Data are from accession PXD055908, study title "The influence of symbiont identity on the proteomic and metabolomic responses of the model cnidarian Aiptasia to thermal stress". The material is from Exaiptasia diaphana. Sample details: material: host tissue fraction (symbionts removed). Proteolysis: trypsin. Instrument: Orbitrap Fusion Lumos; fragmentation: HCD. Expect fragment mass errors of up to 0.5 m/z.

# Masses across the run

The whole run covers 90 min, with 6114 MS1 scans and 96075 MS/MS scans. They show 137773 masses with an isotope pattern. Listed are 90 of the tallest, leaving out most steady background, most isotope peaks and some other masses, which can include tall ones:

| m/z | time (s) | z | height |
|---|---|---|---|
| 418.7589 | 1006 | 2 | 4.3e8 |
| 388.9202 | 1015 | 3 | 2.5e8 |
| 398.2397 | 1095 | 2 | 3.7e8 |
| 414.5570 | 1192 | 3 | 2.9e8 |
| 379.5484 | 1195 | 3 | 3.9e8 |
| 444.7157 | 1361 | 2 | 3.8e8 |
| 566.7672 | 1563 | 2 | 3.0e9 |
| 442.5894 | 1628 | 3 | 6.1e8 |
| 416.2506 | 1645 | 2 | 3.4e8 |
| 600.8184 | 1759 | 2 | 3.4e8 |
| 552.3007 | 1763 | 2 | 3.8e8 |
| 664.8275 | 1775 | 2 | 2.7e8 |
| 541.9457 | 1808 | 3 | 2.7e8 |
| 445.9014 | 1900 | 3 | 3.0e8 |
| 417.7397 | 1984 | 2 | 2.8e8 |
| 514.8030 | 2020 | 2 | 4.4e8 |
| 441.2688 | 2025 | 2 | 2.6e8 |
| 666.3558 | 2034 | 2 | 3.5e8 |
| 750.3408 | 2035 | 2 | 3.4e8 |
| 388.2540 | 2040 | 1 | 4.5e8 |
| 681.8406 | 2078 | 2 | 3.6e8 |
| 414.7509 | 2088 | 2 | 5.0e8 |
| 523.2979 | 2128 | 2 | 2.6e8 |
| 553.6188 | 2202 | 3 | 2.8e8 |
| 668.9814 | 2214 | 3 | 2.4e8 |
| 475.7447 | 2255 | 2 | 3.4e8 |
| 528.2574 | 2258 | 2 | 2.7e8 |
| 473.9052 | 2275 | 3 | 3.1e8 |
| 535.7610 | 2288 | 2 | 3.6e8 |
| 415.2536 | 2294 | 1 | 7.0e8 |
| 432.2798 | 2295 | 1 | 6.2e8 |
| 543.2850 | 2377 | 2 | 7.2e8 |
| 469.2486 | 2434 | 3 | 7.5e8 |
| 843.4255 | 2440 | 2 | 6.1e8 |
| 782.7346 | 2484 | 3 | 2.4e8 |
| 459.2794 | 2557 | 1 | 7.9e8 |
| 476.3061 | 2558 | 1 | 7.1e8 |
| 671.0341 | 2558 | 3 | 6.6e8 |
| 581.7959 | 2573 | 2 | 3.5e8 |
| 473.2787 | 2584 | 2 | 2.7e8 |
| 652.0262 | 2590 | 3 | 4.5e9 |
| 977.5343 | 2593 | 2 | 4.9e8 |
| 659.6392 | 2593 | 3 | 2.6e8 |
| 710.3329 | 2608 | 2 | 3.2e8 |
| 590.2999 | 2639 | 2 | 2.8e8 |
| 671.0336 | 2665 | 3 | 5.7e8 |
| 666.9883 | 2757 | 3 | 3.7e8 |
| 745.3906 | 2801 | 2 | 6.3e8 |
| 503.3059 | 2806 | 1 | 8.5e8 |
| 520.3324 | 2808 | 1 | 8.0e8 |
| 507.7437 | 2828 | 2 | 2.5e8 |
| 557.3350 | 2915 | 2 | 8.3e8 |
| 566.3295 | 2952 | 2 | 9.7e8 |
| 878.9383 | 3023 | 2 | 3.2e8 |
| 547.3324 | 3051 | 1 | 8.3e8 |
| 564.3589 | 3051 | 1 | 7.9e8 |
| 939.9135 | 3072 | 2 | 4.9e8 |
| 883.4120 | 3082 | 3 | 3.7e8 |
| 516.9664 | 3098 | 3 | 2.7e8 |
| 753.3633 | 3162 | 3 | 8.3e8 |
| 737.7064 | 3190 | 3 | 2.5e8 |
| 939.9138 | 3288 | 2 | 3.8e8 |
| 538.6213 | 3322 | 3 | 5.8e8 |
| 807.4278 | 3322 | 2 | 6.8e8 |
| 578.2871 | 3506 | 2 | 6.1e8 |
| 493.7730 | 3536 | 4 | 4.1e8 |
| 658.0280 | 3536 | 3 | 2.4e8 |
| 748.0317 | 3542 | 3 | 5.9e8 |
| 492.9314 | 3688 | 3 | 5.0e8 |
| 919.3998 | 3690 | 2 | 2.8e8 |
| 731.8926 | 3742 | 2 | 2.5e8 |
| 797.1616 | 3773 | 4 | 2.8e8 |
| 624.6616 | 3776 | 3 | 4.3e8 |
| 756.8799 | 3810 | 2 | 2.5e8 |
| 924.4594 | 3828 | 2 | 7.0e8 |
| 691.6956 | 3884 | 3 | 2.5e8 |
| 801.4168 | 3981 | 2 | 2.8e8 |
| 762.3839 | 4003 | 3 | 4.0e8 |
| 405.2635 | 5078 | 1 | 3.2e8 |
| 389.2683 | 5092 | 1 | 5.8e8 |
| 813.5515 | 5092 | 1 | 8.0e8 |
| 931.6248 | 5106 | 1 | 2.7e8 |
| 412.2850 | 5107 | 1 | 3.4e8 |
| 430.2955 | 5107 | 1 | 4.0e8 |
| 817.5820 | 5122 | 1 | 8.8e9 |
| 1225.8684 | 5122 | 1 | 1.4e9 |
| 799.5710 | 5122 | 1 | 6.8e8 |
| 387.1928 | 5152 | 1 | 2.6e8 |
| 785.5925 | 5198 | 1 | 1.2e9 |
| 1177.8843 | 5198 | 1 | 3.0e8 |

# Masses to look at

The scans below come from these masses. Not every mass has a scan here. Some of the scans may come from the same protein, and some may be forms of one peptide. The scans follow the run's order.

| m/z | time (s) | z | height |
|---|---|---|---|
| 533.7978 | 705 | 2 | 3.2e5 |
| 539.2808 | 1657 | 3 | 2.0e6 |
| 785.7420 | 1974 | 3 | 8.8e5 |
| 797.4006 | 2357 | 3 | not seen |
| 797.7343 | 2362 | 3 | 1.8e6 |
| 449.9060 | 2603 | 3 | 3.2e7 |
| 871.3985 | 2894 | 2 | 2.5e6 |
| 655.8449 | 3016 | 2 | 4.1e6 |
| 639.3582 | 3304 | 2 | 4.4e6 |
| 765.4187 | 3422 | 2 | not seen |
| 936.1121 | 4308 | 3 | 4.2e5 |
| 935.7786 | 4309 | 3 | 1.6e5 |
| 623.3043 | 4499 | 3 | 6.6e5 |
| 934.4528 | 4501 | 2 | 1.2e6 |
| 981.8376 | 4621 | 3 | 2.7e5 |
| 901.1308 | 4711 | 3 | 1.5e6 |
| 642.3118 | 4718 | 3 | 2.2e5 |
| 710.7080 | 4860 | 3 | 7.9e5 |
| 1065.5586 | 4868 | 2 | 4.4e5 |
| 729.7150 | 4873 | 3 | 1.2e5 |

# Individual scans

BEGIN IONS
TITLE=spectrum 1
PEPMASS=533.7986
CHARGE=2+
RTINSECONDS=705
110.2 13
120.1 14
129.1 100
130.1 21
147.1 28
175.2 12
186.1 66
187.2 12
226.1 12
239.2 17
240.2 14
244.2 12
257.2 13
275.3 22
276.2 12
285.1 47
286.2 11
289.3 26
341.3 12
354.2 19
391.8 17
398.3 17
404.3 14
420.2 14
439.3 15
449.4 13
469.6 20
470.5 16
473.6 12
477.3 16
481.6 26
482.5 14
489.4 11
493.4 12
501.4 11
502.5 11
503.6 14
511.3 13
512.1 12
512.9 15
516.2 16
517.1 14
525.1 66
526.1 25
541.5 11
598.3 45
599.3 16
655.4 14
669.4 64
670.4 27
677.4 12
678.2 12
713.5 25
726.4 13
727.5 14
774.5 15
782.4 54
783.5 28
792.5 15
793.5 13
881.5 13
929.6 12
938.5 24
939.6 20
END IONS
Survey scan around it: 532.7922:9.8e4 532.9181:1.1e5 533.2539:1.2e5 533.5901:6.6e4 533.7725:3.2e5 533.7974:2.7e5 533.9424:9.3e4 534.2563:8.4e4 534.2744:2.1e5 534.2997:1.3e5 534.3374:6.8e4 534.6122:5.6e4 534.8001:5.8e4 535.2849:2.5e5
Ranking:
#1 KKPDPPEQK 99%
Annotated peaks: y1-H2O 129.1 | parent-H2O(2+) 525.1 | y5 598.3 | y1 147.1 | y6 713.5 | y8 938.5 | y2 275.3 | b3 354.2 | b2-H2O 239.2 | y5 iso1 599.3 | b7 792.5 | b7-H2O 774.5 | y3 404.3 | b2 257.2 | y4 501.4

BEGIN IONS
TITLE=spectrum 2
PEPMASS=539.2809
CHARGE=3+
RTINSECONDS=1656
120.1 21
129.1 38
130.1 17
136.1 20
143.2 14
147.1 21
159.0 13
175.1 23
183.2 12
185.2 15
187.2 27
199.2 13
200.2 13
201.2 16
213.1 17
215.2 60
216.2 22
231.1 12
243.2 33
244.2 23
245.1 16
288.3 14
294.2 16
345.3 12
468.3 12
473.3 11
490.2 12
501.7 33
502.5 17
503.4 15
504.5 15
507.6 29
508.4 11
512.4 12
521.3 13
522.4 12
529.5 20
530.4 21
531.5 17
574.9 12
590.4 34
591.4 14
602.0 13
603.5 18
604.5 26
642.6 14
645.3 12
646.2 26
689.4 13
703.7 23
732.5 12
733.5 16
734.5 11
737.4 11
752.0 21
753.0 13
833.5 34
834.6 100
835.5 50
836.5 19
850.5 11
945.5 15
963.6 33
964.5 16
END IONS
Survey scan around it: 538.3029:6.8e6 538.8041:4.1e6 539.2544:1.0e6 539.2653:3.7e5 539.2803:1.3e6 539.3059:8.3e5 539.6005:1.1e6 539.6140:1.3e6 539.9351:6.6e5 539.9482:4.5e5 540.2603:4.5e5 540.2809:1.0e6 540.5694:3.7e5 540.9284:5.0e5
Ranking:
#1 LPDAASQDEVSSLRK 98%
Annotated peaks: y1-H2O 129.1 | y5 590.4 | y14(3+) 501.7 | y12(2+) 646.2 | y13(2+) 703.7 | y1 147.1 | y14(2+) 752.0 | y5 iso1 591.4 | y6 689.4 | y6(2+) 345.3 | a2 183.2 | b5 468.3 | y10(2+) 574.9

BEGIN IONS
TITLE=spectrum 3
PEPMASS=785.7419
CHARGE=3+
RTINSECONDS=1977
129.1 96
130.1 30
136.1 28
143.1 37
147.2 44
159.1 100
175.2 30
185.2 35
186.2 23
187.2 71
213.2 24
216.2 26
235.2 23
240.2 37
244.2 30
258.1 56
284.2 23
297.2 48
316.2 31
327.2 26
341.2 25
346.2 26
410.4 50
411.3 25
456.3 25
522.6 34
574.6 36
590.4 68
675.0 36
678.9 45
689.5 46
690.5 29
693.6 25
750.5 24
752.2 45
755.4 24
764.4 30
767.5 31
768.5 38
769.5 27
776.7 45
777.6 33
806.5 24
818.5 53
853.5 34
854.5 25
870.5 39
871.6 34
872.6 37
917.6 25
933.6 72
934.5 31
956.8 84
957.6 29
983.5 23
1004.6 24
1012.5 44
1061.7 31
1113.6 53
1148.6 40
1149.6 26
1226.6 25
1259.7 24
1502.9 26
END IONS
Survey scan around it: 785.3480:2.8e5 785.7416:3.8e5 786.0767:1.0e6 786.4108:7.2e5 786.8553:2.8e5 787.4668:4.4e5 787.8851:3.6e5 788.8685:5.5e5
Relative to scan 2, this peptide measures about 739.38 Da heavier. Recurring here: that scan's y1, y5, y6 and y14(2+).
Ranking:
#1 SVEQPAKLPDAASQDEVSSLRK 99%
Annotated peaks: a2 159.1 | y1-H2O 129.1 | y18(2+) 956.8 | y8 933.6 | b2 187.2 | y5 590.4 | y7 818.5 | y6 689.5 | y14(2+) 752.2 | y1 147.2 | y10 1148.6 | y16(2+) 872.6 | b8 853.5 | y8 iso1 934.5 | y9 1061.7 | b3 316.2 | y14 1502.9 | y10 iso1 1149.6

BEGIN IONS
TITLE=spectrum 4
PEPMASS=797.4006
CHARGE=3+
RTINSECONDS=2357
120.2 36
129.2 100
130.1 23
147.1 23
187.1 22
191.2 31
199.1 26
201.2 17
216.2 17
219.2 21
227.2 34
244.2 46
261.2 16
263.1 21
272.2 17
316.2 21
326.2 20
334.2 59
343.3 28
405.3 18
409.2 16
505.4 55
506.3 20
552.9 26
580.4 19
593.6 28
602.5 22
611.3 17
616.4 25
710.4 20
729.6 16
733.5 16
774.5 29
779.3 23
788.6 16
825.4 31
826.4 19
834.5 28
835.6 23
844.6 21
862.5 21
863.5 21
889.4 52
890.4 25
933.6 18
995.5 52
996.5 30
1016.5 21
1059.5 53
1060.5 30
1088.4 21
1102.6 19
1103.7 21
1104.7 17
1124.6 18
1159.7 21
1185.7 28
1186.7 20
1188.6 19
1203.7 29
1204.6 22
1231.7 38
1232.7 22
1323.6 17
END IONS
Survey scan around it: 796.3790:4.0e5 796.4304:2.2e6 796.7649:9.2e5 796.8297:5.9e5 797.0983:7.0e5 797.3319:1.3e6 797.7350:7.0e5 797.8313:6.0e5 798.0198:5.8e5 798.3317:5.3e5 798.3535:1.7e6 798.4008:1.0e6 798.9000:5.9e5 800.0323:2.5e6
Ranking:
#1 SKFERPVEEEPEVTVEPFNK 99%
Annotated peaks: y1-H2O 129.2 | y4 505.4 | b10 1231.7 | immonium F 120.2 | y7 834.5 | b2-NH3 199.1 | b10(2+) or y5-H2O 616.4 | y1 147.1 | b13(2+) 779.3 | b10 iso1 1232.7 | y18(2+) 1088.4 | b7 844.6 | y10 1159.7 | y4 iso1 506.3 | b9 1102.6 | y10(2+) 580.4 | y8 933.6 | b2 216.2 | y6 733.5 | y2 261.2 | b12(2+) 729.6

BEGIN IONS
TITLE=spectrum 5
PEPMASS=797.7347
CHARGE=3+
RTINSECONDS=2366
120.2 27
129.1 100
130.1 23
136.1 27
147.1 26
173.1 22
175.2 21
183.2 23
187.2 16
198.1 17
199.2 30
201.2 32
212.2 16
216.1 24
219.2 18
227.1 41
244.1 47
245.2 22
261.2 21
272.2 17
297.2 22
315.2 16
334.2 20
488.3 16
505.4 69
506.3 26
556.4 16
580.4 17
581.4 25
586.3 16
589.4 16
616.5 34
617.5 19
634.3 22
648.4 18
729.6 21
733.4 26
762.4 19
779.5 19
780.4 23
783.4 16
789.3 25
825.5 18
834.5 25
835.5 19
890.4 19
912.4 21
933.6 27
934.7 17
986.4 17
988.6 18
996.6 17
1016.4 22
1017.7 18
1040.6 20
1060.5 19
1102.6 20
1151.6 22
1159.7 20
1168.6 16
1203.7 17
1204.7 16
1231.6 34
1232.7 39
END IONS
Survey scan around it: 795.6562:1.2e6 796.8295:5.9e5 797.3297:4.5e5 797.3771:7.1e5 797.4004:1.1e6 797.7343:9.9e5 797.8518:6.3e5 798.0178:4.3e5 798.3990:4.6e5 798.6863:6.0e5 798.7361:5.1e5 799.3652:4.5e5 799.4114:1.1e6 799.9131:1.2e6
Ranking:
#1 SKFERPVEEEPEVTVEPFNK picked at isotope +1 99%
Annotated peaks: y1-H2O 129.1 | y4 505.4 | y2-NH3 244.1 | b10 1231.6 | b10(2+) 616.5 | b2-NH3 199.2 | immonium F 120.2 | y8 933.6 | y6 733.4 | y4 iso1 506.3 | y1 147.1 | y7 834.5 | b2 216.1 | y5 634.3 | y2 261.2 | b12(2+) 729.6 | y10 1159.7 | b9 1102.6 | b5 648.4 | y8 iso1 934.7 | y10(2+) 580.4 | b2-H2O 198.1 | y4-NH3 488.3

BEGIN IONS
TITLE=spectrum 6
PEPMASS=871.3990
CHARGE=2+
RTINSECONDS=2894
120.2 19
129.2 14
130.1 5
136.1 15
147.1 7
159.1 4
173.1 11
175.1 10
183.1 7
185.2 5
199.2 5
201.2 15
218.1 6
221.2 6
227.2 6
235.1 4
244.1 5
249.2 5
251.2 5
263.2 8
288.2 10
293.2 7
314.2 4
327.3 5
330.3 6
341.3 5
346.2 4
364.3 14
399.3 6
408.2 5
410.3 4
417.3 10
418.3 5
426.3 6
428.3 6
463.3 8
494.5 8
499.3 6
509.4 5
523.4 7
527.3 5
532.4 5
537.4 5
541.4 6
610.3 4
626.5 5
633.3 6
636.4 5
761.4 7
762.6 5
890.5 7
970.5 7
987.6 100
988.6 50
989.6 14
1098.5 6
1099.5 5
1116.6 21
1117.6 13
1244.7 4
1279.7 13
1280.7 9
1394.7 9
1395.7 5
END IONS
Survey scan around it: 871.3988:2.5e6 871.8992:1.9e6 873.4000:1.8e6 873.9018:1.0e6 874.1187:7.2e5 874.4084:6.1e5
Ranking:
#1 VTFDYEPEQTDELR 99%
Annotated peaks: y8 987.6 | y8 iso1 988.6 | y9 1116.6 | immonium F 120.2 | b2 201.2 | immonium Y 136.1 | y9 iso1 1117.6 | y10 1279.7 | a2 173.1 | y1 175.1 | y3 417.3 | y2 288.2 | y11 1394.7 | y10 iso1 1280.7 | y8(2+) 494.5 | b4 463.3 | y8-NH3 970.5 | y6 761.4 | b2-H2O 183.1 | y7 890.5 | y5 633.3 | b3-H2O 330.3 | y9-H2O 1098.5 | y3-H2O 399.3 | b5 626.5 | y11 iso1 1395.7 | y4 532.4

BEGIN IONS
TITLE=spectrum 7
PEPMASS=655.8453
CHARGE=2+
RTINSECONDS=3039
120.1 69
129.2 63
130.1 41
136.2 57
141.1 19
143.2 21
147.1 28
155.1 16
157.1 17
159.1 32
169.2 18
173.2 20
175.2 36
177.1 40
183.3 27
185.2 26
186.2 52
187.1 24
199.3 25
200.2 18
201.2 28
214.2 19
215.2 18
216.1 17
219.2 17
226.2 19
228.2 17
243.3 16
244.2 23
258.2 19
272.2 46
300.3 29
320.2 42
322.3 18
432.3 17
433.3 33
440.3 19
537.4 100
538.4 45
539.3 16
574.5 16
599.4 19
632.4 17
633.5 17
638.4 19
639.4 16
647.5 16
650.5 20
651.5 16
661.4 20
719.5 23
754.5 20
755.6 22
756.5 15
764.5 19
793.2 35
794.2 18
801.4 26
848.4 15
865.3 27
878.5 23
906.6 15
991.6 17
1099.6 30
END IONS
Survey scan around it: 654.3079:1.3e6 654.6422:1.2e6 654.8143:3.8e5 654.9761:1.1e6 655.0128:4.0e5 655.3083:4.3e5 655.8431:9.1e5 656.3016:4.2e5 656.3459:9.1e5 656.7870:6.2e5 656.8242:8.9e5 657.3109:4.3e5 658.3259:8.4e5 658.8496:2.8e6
Ranking:
#1 WNVHIDNLTAK 15%
#2 PKGYGFSAEAKR 10%
The fragments do not clearly separate these candidates.
Annotated peaks (top candidate): b4 537.4 | y1-H2O 129.2 | b4 iso1 538.4 | y2-NH3 201.2 | y1 147.1 | y6 661.4 | b5 650.5 | b5-H2O 632.4 | y4 432.3

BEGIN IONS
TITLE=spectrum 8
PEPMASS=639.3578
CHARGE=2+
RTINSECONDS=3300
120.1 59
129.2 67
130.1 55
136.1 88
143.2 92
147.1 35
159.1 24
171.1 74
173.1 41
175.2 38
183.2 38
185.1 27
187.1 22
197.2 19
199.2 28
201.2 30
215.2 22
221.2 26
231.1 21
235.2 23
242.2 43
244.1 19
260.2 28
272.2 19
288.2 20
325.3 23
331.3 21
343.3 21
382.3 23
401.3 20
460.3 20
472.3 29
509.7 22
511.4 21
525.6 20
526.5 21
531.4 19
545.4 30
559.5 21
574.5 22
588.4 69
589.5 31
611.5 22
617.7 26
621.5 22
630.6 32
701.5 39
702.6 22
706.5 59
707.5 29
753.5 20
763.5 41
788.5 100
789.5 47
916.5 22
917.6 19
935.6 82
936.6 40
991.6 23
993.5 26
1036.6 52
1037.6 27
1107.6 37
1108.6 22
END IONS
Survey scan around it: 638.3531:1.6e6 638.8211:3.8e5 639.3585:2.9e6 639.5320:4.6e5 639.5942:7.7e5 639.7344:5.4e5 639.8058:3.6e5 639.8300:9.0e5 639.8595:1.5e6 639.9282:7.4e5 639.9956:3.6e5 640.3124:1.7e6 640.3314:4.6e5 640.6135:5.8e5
Ranking:
#1 GLATFSLGAEALK 99%
Annotated peaks: y8 788.5 | a2 143.2 | y9 935.6 | b2 171.1 | y6 588.4 | y1-H2O 129.2 | immonium F 120.1 | y10 1036.6 | y8 iso1 789.5 | b3 242.2 | y9 iso1 936.6 | y7 701.5 | y11 1107.6 | y1 147.1 | parent-H2O(2+) 630.6 | y6 iso1 589.5 | b5-H2O 472.3 | y2 260.2 | y10 iso1 1037.6 | b4-H2O 325.3 | y11 iso1 1108.6 | y7 iso1 702.6 | y3 331.3 | b4 343.3 | y4 460.3 | y5 531.4

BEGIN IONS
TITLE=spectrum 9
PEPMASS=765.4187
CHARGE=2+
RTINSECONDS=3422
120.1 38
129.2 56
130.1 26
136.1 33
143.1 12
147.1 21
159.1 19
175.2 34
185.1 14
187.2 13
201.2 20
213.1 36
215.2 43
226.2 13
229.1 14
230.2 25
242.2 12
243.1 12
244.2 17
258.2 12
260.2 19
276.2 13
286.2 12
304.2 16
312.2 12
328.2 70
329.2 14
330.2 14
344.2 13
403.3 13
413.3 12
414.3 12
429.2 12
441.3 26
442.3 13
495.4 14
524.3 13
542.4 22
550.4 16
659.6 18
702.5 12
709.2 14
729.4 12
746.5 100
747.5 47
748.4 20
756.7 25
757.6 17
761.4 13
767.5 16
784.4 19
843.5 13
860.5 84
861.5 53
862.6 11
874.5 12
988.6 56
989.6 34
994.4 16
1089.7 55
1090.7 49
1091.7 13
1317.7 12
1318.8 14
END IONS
Ranking:
#1 [+42.0106]-AVDLTKNPVFVER 99%
Annotated peaks: y6 746.5 | y7 860.5 | b3 328.2 | y8 988.6 | y9 1089.7 | y7 iso1 861.5 | y6 iso1 747.5 | immonium F 120.1 | b2 213.1 | y1 175.2 | y8 iso1 989.6 | b4 441.3 | parent-H2O(2+) 756.7 | b5 542.4 | b7 784.4 | y11(2+) 659.6 | b7-NH3 767.5 | y4 550.4 | y2 304.2 | y12(2+) 709.2 | a2 185.1 | b5-H2O 524.3 | y3 403.3 | y7-NH3 843.5 | a4 413.3 | y11 1317.7 | y2-H2O 286.2

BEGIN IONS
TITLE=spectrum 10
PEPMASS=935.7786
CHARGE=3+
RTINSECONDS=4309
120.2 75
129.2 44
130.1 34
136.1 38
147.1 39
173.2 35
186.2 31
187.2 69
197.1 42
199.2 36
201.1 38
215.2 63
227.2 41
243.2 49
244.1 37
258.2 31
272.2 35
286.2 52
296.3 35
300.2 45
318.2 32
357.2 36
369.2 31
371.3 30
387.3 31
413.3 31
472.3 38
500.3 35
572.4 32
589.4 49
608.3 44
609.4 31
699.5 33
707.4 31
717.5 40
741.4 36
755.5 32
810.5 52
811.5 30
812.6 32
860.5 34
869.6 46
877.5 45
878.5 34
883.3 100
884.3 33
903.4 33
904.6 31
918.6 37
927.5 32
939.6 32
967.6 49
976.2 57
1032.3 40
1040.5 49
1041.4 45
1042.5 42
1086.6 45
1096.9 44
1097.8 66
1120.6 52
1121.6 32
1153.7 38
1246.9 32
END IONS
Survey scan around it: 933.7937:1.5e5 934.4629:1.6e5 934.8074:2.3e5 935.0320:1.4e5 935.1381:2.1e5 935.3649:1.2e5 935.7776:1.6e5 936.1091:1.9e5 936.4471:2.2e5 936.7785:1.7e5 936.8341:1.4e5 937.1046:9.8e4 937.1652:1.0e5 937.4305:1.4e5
Ranking:
#1 LTVGEIIENVEDEDEGWC[+57.0215]KGTLNGK 99%
Annotated peaks: a2 187.2 | b2 215.2 | y17(2+) 976.2 | a3 286.2 | y10 1120.6 | y6 589.4 | y18(2+) 1040.5 | y15(2+) 869.6 | y8 877.5 | y3-H2O 300.2 | y1-H2O 129.2 | y19(2+) 1096.9 | y7 717.5 | y1 147.1 | y20(2+) 1153.7 | b5 500.3 | y3 318.2 | y22(2+) 1246.9 | y21(3+) 812.6 | y10 iso1 1121.6 | y4-H2O 413.3 | b4 371.3

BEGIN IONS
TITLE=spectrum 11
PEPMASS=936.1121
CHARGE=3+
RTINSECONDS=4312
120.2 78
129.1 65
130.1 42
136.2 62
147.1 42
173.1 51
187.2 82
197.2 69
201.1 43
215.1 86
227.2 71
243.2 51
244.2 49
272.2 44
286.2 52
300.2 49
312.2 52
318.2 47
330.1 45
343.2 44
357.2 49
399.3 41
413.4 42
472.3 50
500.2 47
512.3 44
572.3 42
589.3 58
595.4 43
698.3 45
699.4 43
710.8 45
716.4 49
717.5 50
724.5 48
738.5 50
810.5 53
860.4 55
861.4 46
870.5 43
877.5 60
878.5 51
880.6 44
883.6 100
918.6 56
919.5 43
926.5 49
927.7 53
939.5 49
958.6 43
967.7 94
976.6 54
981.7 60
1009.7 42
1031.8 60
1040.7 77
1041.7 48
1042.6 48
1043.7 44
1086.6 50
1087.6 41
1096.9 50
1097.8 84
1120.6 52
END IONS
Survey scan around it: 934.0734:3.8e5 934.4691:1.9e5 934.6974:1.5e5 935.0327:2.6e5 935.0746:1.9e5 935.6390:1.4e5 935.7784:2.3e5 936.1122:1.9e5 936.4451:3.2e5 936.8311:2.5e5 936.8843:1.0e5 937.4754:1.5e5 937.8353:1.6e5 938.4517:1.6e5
Ranking:
#1 LTVGEIIENVEDEDEGWC[+57.0215]KGTLNGK picked at isotope +1 90%
Annotated peaks: b2 215.1 | a2 187.2 | y18(2+) 1040.7 | y1-H2O 129.1 | y8 877.5 | y6 589.3 | a3 286.2 | y10 1120.6 | y7 717.5 | y19(2+) 1096.9 | b5 500.2 | y3 318.2 | y1 147.1

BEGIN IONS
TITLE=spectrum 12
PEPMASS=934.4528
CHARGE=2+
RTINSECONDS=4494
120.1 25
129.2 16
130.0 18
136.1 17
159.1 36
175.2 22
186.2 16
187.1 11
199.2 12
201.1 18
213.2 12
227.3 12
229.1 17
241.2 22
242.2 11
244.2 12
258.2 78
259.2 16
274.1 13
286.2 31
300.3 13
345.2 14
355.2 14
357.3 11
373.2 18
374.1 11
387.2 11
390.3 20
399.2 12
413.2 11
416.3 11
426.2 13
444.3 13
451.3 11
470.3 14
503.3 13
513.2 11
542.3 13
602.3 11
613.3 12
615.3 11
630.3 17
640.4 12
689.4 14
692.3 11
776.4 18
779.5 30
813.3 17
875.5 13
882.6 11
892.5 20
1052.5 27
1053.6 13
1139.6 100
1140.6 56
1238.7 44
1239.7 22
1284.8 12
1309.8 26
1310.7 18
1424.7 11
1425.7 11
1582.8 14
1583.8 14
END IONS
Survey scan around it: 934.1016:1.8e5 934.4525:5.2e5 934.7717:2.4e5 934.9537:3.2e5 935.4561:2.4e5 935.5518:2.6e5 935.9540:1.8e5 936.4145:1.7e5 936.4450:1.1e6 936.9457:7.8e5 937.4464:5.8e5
Ranking:
#1 WVSADAVSC[+57.0215]LSQLFER 99%
Annotated peaks: y9 1139.6 | a2 258.2 | y9 iso1 1140.6 | y10 1238.7 | b2 286.2 | y6 779.5 | y8 1052.5 | y11 1309.8 | immonium F 120.1 | y1 175.2 | y10 iso1 1239.7 | y7 892.5 | b3 373.2 | y11 iso1 1310.7 | b6 630.3 | a3 345.2 | b3-H2O 355.2 | y14 1582.8 | y14 iso1 1583.8 | y8 iso1 1053.6 | b4-H2O 426.2 | b4 444.3 | y7-NH3 875.5 | a6 602.3 | y5 692.3 | y12 1424.7 | y12 iso1 1425.7 | y3 451.3 | a4 416.3

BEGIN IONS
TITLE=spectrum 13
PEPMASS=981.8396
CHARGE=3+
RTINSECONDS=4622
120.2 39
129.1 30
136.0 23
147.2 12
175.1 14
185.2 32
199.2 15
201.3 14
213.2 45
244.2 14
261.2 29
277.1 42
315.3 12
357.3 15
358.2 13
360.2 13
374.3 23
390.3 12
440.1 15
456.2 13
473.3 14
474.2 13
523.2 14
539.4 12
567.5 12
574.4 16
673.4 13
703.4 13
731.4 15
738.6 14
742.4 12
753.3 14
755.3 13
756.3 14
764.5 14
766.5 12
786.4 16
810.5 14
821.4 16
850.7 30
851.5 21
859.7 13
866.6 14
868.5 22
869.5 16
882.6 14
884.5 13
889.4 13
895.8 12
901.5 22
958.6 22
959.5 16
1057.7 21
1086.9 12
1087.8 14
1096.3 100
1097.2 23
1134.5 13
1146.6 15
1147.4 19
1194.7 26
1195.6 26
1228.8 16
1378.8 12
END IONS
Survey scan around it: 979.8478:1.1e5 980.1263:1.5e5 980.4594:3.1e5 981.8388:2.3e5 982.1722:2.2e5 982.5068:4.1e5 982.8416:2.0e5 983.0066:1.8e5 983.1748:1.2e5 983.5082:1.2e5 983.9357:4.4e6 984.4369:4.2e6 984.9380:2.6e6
Ranking:
#1 VLFEYTPENDDELALHVGDIVTVLNK 99%
Annotated peaks: y20(2+) 1096.3 | b2 213.2 | immonium F 120.2 | a2 185.2 | y1-H2O 129.1 | y2 261.2 | y11 1194.7 | immonium Y 136.0 | y3 374.3 | y16(2+) 868.5 | y9 958.6 | y8 901.5 | y10 1057.7 | y7 786.4 | y5 574.4 | y9 iso1 959.5 | y21(2+) 1146.6 | y2-NH3 244.2 | y4 473.3 | b15-H2O(2+) 866.6 | b6 753.3 | y8-NH3 884.5 | y6 673.4 | b3 360.2 | y13 1378.8 | y1 147.2

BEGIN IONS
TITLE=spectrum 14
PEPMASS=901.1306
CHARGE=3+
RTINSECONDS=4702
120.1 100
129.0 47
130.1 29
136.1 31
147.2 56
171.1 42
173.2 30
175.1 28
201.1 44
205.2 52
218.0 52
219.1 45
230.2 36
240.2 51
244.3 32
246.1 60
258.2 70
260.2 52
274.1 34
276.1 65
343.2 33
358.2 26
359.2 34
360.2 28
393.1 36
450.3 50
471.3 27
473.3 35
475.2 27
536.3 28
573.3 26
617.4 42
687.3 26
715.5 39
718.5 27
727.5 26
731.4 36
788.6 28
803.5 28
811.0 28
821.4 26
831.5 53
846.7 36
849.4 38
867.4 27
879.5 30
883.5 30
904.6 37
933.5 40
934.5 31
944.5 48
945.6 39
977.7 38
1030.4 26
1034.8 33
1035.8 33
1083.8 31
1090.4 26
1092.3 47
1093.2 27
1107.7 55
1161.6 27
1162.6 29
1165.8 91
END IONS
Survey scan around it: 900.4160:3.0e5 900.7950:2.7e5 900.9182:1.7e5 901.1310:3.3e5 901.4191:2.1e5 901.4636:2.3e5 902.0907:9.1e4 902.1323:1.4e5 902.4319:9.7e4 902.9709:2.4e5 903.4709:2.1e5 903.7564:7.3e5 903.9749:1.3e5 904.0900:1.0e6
Ranking:
#1 LGSLFDNFDLNNDKYLTIEEVLK picked at isotope +1 95%
Annotated peaks: immonium F 120.1 | y19(2+) 1165.8 | b3 258.2 | y1 147.2 | y9 1107.7 | y7 831.5 | y2 260.2 | b3-H2O 240.2 | y8 944.5 | y18(2+) 1092.3 | y5 617.4 | b2 171.1 | y16(2+) 977.7 | y14(2+) 846.7 | a3 230.2 | y3 359.2 | y17(2+) 1034.8 | immonium Y 136.1 | b20-H2O(2+) 1162.6 | b14-H2O(2+) 788.6 | y4-NH3 471.3

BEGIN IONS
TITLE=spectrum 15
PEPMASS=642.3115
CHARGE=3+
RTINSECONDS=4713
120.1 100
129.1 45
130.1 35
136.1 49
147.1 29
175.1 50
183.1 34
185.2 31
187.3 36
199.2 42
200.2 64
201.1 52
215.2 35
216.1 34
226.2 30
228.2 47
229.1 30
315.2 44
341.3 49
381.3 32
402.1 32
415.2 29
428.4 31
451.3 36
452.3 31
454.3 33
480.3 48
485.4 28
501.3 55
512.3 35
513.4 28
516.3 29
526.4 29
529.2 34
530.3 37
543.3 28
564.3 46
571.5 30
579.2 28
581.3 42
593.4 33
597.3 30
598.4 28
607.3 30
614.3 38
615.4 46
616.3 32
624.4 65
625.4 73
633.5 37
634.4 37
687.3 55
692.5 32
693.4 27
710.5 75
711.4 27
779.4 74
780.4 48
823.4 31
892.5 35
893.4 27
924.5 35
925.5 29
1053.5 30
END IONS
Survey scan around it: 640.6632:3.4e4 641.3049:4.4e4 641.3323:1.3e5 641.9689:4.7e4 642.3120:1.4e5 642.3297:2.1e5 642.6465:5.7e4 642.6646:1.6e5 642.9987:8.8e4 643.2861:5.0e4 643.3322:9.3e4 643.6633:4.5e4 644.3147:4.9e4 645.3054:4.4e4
Against scan 12, this peptide measures about 57.02 Da heavier. Recurring here: that scan's y1, y3, y5, y6 and y7. Moved by the same mass: that scan's b4 to 501.3, b6 to 687.3.
Ranking:
#1 [+57.0215]-WVSADAVSC[+57.0215]LSQLFER 70%
Annotated peaks: immonium F 120.1 | y6 779.4 | b6 687.3 | b4 501.3 | y1 175.1 | y6 iso1 780.4 | y4 564.3 | a2 315.2 | y3 451.3 | y7 892.5 | a3 402.1 | y5 692.5

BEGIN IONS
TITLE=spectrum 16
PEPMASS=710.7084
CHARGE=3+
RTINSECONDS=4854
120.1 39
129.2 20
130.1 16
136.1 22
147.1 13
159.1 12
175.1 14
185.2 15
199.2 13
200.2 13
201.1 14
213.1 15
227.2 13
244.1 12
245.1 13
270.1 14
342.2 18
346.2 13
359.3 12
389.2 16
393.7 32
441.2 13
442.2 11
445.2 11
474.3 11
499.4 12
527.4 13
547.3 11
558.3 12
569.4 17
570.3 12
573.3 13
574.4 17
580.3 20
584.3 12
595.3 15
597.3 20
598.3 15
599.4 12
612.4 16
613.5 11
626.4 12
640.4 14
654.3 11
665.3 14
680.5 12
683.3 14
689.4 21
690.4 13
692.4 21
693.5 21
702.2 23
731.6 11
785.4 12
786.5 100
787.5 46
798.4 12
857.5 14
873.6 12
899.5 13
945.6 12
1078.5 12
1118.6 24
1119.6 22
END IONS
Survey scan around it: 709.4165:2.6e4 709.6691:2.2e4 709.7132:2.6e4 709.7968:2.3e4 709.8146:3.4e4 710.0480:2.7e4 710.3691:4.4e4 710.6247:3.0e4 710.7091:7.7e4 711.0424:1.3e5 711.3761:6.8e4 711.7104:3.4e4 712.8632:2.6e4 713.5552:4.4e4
Ranking:
#1 VGLFPDNFVELLPDEVQAK 99%
Annotated peaks: y7 786.5 | y7 iso1 787.5 | immonium F 120.1 | y7(2+) 393.7 | b10 1118.6 | b10 iso1 1119.6 | y6 689.4 | a2 or y1-H2O 129.2 | y5 574.4 | y2-NH3 201.1 | b3 270.1 | y15(2+) 857.5 | y3 346.2 | y8 899.5 | y1 147.1 | y4 445.2

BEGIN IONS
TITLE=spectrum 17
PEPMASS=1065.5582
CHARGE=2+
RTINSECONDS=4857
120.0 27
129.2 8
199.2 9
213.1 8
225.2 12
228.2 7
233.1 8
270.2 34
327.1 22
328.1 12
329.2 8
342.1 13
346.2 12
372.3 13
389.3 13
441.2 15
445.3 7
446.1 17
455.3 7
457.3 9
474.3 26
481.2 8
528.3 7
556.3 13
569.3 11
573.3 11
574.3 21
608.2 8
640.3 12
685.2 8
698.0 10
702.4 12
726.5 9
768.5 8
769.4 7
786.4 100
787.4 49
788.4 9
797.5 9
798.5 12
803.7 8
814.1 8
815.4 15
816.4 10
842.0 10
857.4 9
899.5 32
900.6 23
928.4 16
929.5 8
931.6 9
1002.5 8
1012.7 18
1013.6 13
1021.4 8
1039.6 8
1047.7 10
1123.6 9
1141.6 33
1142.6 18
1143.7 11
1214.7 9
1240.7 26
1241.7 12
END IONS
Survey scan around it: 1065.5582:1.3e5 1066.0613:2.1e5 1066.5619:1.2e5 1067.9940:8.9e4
The same neutral mass as scan 16, at another charge and at about the same time. Recurring here: scan 16's b3, y3, y4, y5, y7, y8 and y15(2+).
Ranking:
#1 VGLFPDNFVELLPDEVQAK 99%
Annotated peaks: y7 786.4 | y7 iso1 787.4 | b3 270.2 | y10 1141.6 | y8 899.5 | immonium F 120.0 | y11 1240.7 | y8 iso1 900.6 | y5 574.3 | y9 1012.7 | y10 iso1 1142.6 | y9 iso1 1013.6 | a4 389.3 | y11 iso1 1241.7 | y3 346.2 | y10-H2O 1123.6 | y15(2+) 857.4 | b11-NH3 1214.7 | a2 or y1-H2O 129.2 | y4 445.3

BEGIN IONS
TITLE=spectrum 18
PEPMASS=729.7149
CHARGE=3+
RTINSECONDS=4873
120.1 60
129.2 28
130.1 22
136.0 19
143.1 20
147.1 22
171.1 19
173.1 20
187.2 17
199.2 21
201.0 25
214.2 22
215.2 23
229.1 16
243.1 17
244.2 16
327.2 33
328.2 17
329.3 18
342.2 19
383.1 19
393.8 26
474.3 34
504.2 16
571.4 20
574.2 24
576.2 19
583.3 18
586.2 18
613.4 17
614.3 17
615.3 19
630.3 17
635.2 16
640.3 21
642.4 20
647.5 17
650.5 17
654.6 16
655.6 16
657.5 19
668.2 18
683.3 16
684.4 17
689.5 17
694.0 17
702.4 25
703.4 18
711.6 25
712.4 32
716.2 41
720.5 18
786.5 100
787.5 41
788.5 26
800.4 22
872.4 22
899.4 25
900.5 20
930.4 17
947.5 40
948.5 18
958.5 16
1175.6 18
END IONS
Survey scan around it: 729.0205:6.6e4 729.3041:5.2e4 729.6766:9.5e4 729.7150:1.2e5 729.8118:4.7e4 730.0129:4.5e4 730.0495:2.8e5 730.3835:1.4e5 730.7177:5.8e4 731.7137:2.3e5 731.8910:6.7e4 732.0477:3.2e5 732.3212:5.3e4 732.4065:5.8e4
Compared with scan 16, this peptide measures about 57.02 Da heavier. Shared peaks include scan 16's y1, y5, y6, y7, y7(2+) and y8. Shifted by that mass: that scan's b3 to 327.2, b10 to 1175.6.
Ranking:
#1 [+57.0215]-VGLFPDNFVELLPDEVQAK 70%
Annotated peaks: y7 786.5 | immonium F 120.1 | y7 iso1 787.5 | b8 947.5 | b4 474.3 | b3 327.2 | a1 or y1-H2O 129.2 | y7(2+) 393.8 | y8 899.4 | y5 574.2 | y1 147.1 | b7 800.4 | b15(2+) 872.4 | b2 214.2 | b5 or y10(2+) 571.4 | b8 iso1 948.5 | b10 1175.6 | b8-NH3 930.4 | y6 689.5

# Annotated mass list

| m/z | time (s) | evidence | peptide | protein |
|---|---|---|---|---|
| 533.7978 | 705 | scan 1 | KKPDPPEQK | SH3 domain-containing protein (A0A913WQF3) |
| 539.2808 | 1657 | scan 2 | LPDAASQDEVSSLRK | SH3 domain-containing protein (A0A913WQF3) |
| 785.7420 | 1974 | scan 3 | SVEQPAKLPDAASQDEVSSLRK | SH3 domain-containing protein (A0A913WQF3) |
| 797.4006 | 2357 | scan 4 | SKFERPVEEEPEVTVEPFNK | Cytochrome b5 heme-binding domain-containing protein (A0A913Y338) |
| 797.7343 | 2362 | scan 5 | SKFERPVEEEPEVTVEPFNK picked at isotope +1 | Cytochrome b5 heme-binding domain-containing protein (A0A913Y338) |
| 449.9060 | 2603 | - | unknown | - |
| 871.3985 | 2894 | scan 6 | VTFDYEPEQTDELR | SH3 domain-containing protein (A0A913WQF3) |
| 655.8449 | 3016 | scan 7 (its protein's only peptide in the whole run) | WNVHIDNLTAK (only a guess) | Uncharacterized protein (A0A913XHD2), if the peptide is right (rests on one peptide) |
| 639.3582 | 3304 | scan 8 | GLATFSLGAEALK | Cytochrome b5 heme-binding domain-containing protein (A0A913Y338) |
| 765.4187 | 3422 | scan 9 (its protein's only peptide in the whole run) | [+42.0106]-AVDLTKNPVFVER | EF-hand domain-containing protein (A0A913XE29) (rests on one peptide) |
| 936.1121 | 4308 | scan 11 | LTVGEIIENVEDEDEGWC[+57.0215]KGTLNGK picked at isotope +1 | SH3 domain-containing protein (A0A913WQF3) |
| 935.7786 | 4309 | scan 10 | LTVGEIIENVEDEDEGWC[+57.0215]KGTLNGK | SH3 domain-containing protein (A0A913WQF3) |
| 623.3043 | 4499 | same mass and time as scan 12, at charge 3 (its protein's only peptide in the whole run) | WVSADAVSC[+57.0215]LSQLFER | Protein kinase C (A0A913X2Q5) (rests on one peptide) |
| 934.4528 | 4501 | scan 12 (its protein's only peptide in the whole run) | WVSADAVSC[+57.0215]LSQLFER | Protein kinase C (A0A913X2Q5) (rests on one peptide) |
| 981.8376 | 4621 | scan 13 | VLFEYTPENDDELALHVGDIVTVLNK | SH3 domain-containing protein (A0A913WQF3) |
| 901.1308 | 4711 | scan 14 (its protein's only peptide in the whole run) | LGSLFDNFDLNNDKYLTIEEVLK picked at isotope +1 | EF-hand domain-containing protein (A0A913XE29) (rests on one peptide) |
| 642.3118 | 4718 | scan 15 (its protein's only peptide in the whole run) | [+57.0215]-WVSADAVSC[+57.0215]LSQLFER (uncertain) | Protein kinase C (A0A913X2Q5), if the peptide is right (rests on one peptide) |
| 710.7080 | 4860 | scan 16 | VGLFPDNFVELLPDEVQAK | SH3 domain-containing protein (A0A913WQF3) |
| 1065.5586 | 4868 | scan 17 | VGLFPDNFVELLPDEVQAK | SH3 domain-containing protein (A0A913WQF3) |
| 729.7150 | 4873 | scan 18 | [+57.0215]-VGLFPDNFVELLPDEVQAK (uncertain) | SH3 domain-containing protein (A0A913WQF3), if the peptide is right |

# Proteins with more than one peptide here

- Scans 1, 2, 3, 6, 10, 11, 13, 16 and 17: 7 peptides of SH3 domain-containing protein (A0A913WQF3). These scans cover residues 7-45, 212-220, 262-287, 304-322 and 574-595 of its 670 residues. Scan 18 may belong here too.
- Scans 4, 5 and 8: 2 peptides of Cytochrome b5 heme-binding domain-containing protein (A0A913Y338). These scans cover residues 66-85 and 140-152 of its 213 residues.
- Scans 9 and 14: 2 peptides of EF-hand domain-containing protein (A0A913XE29). These scans cover residues 2-37 of its 187 residues.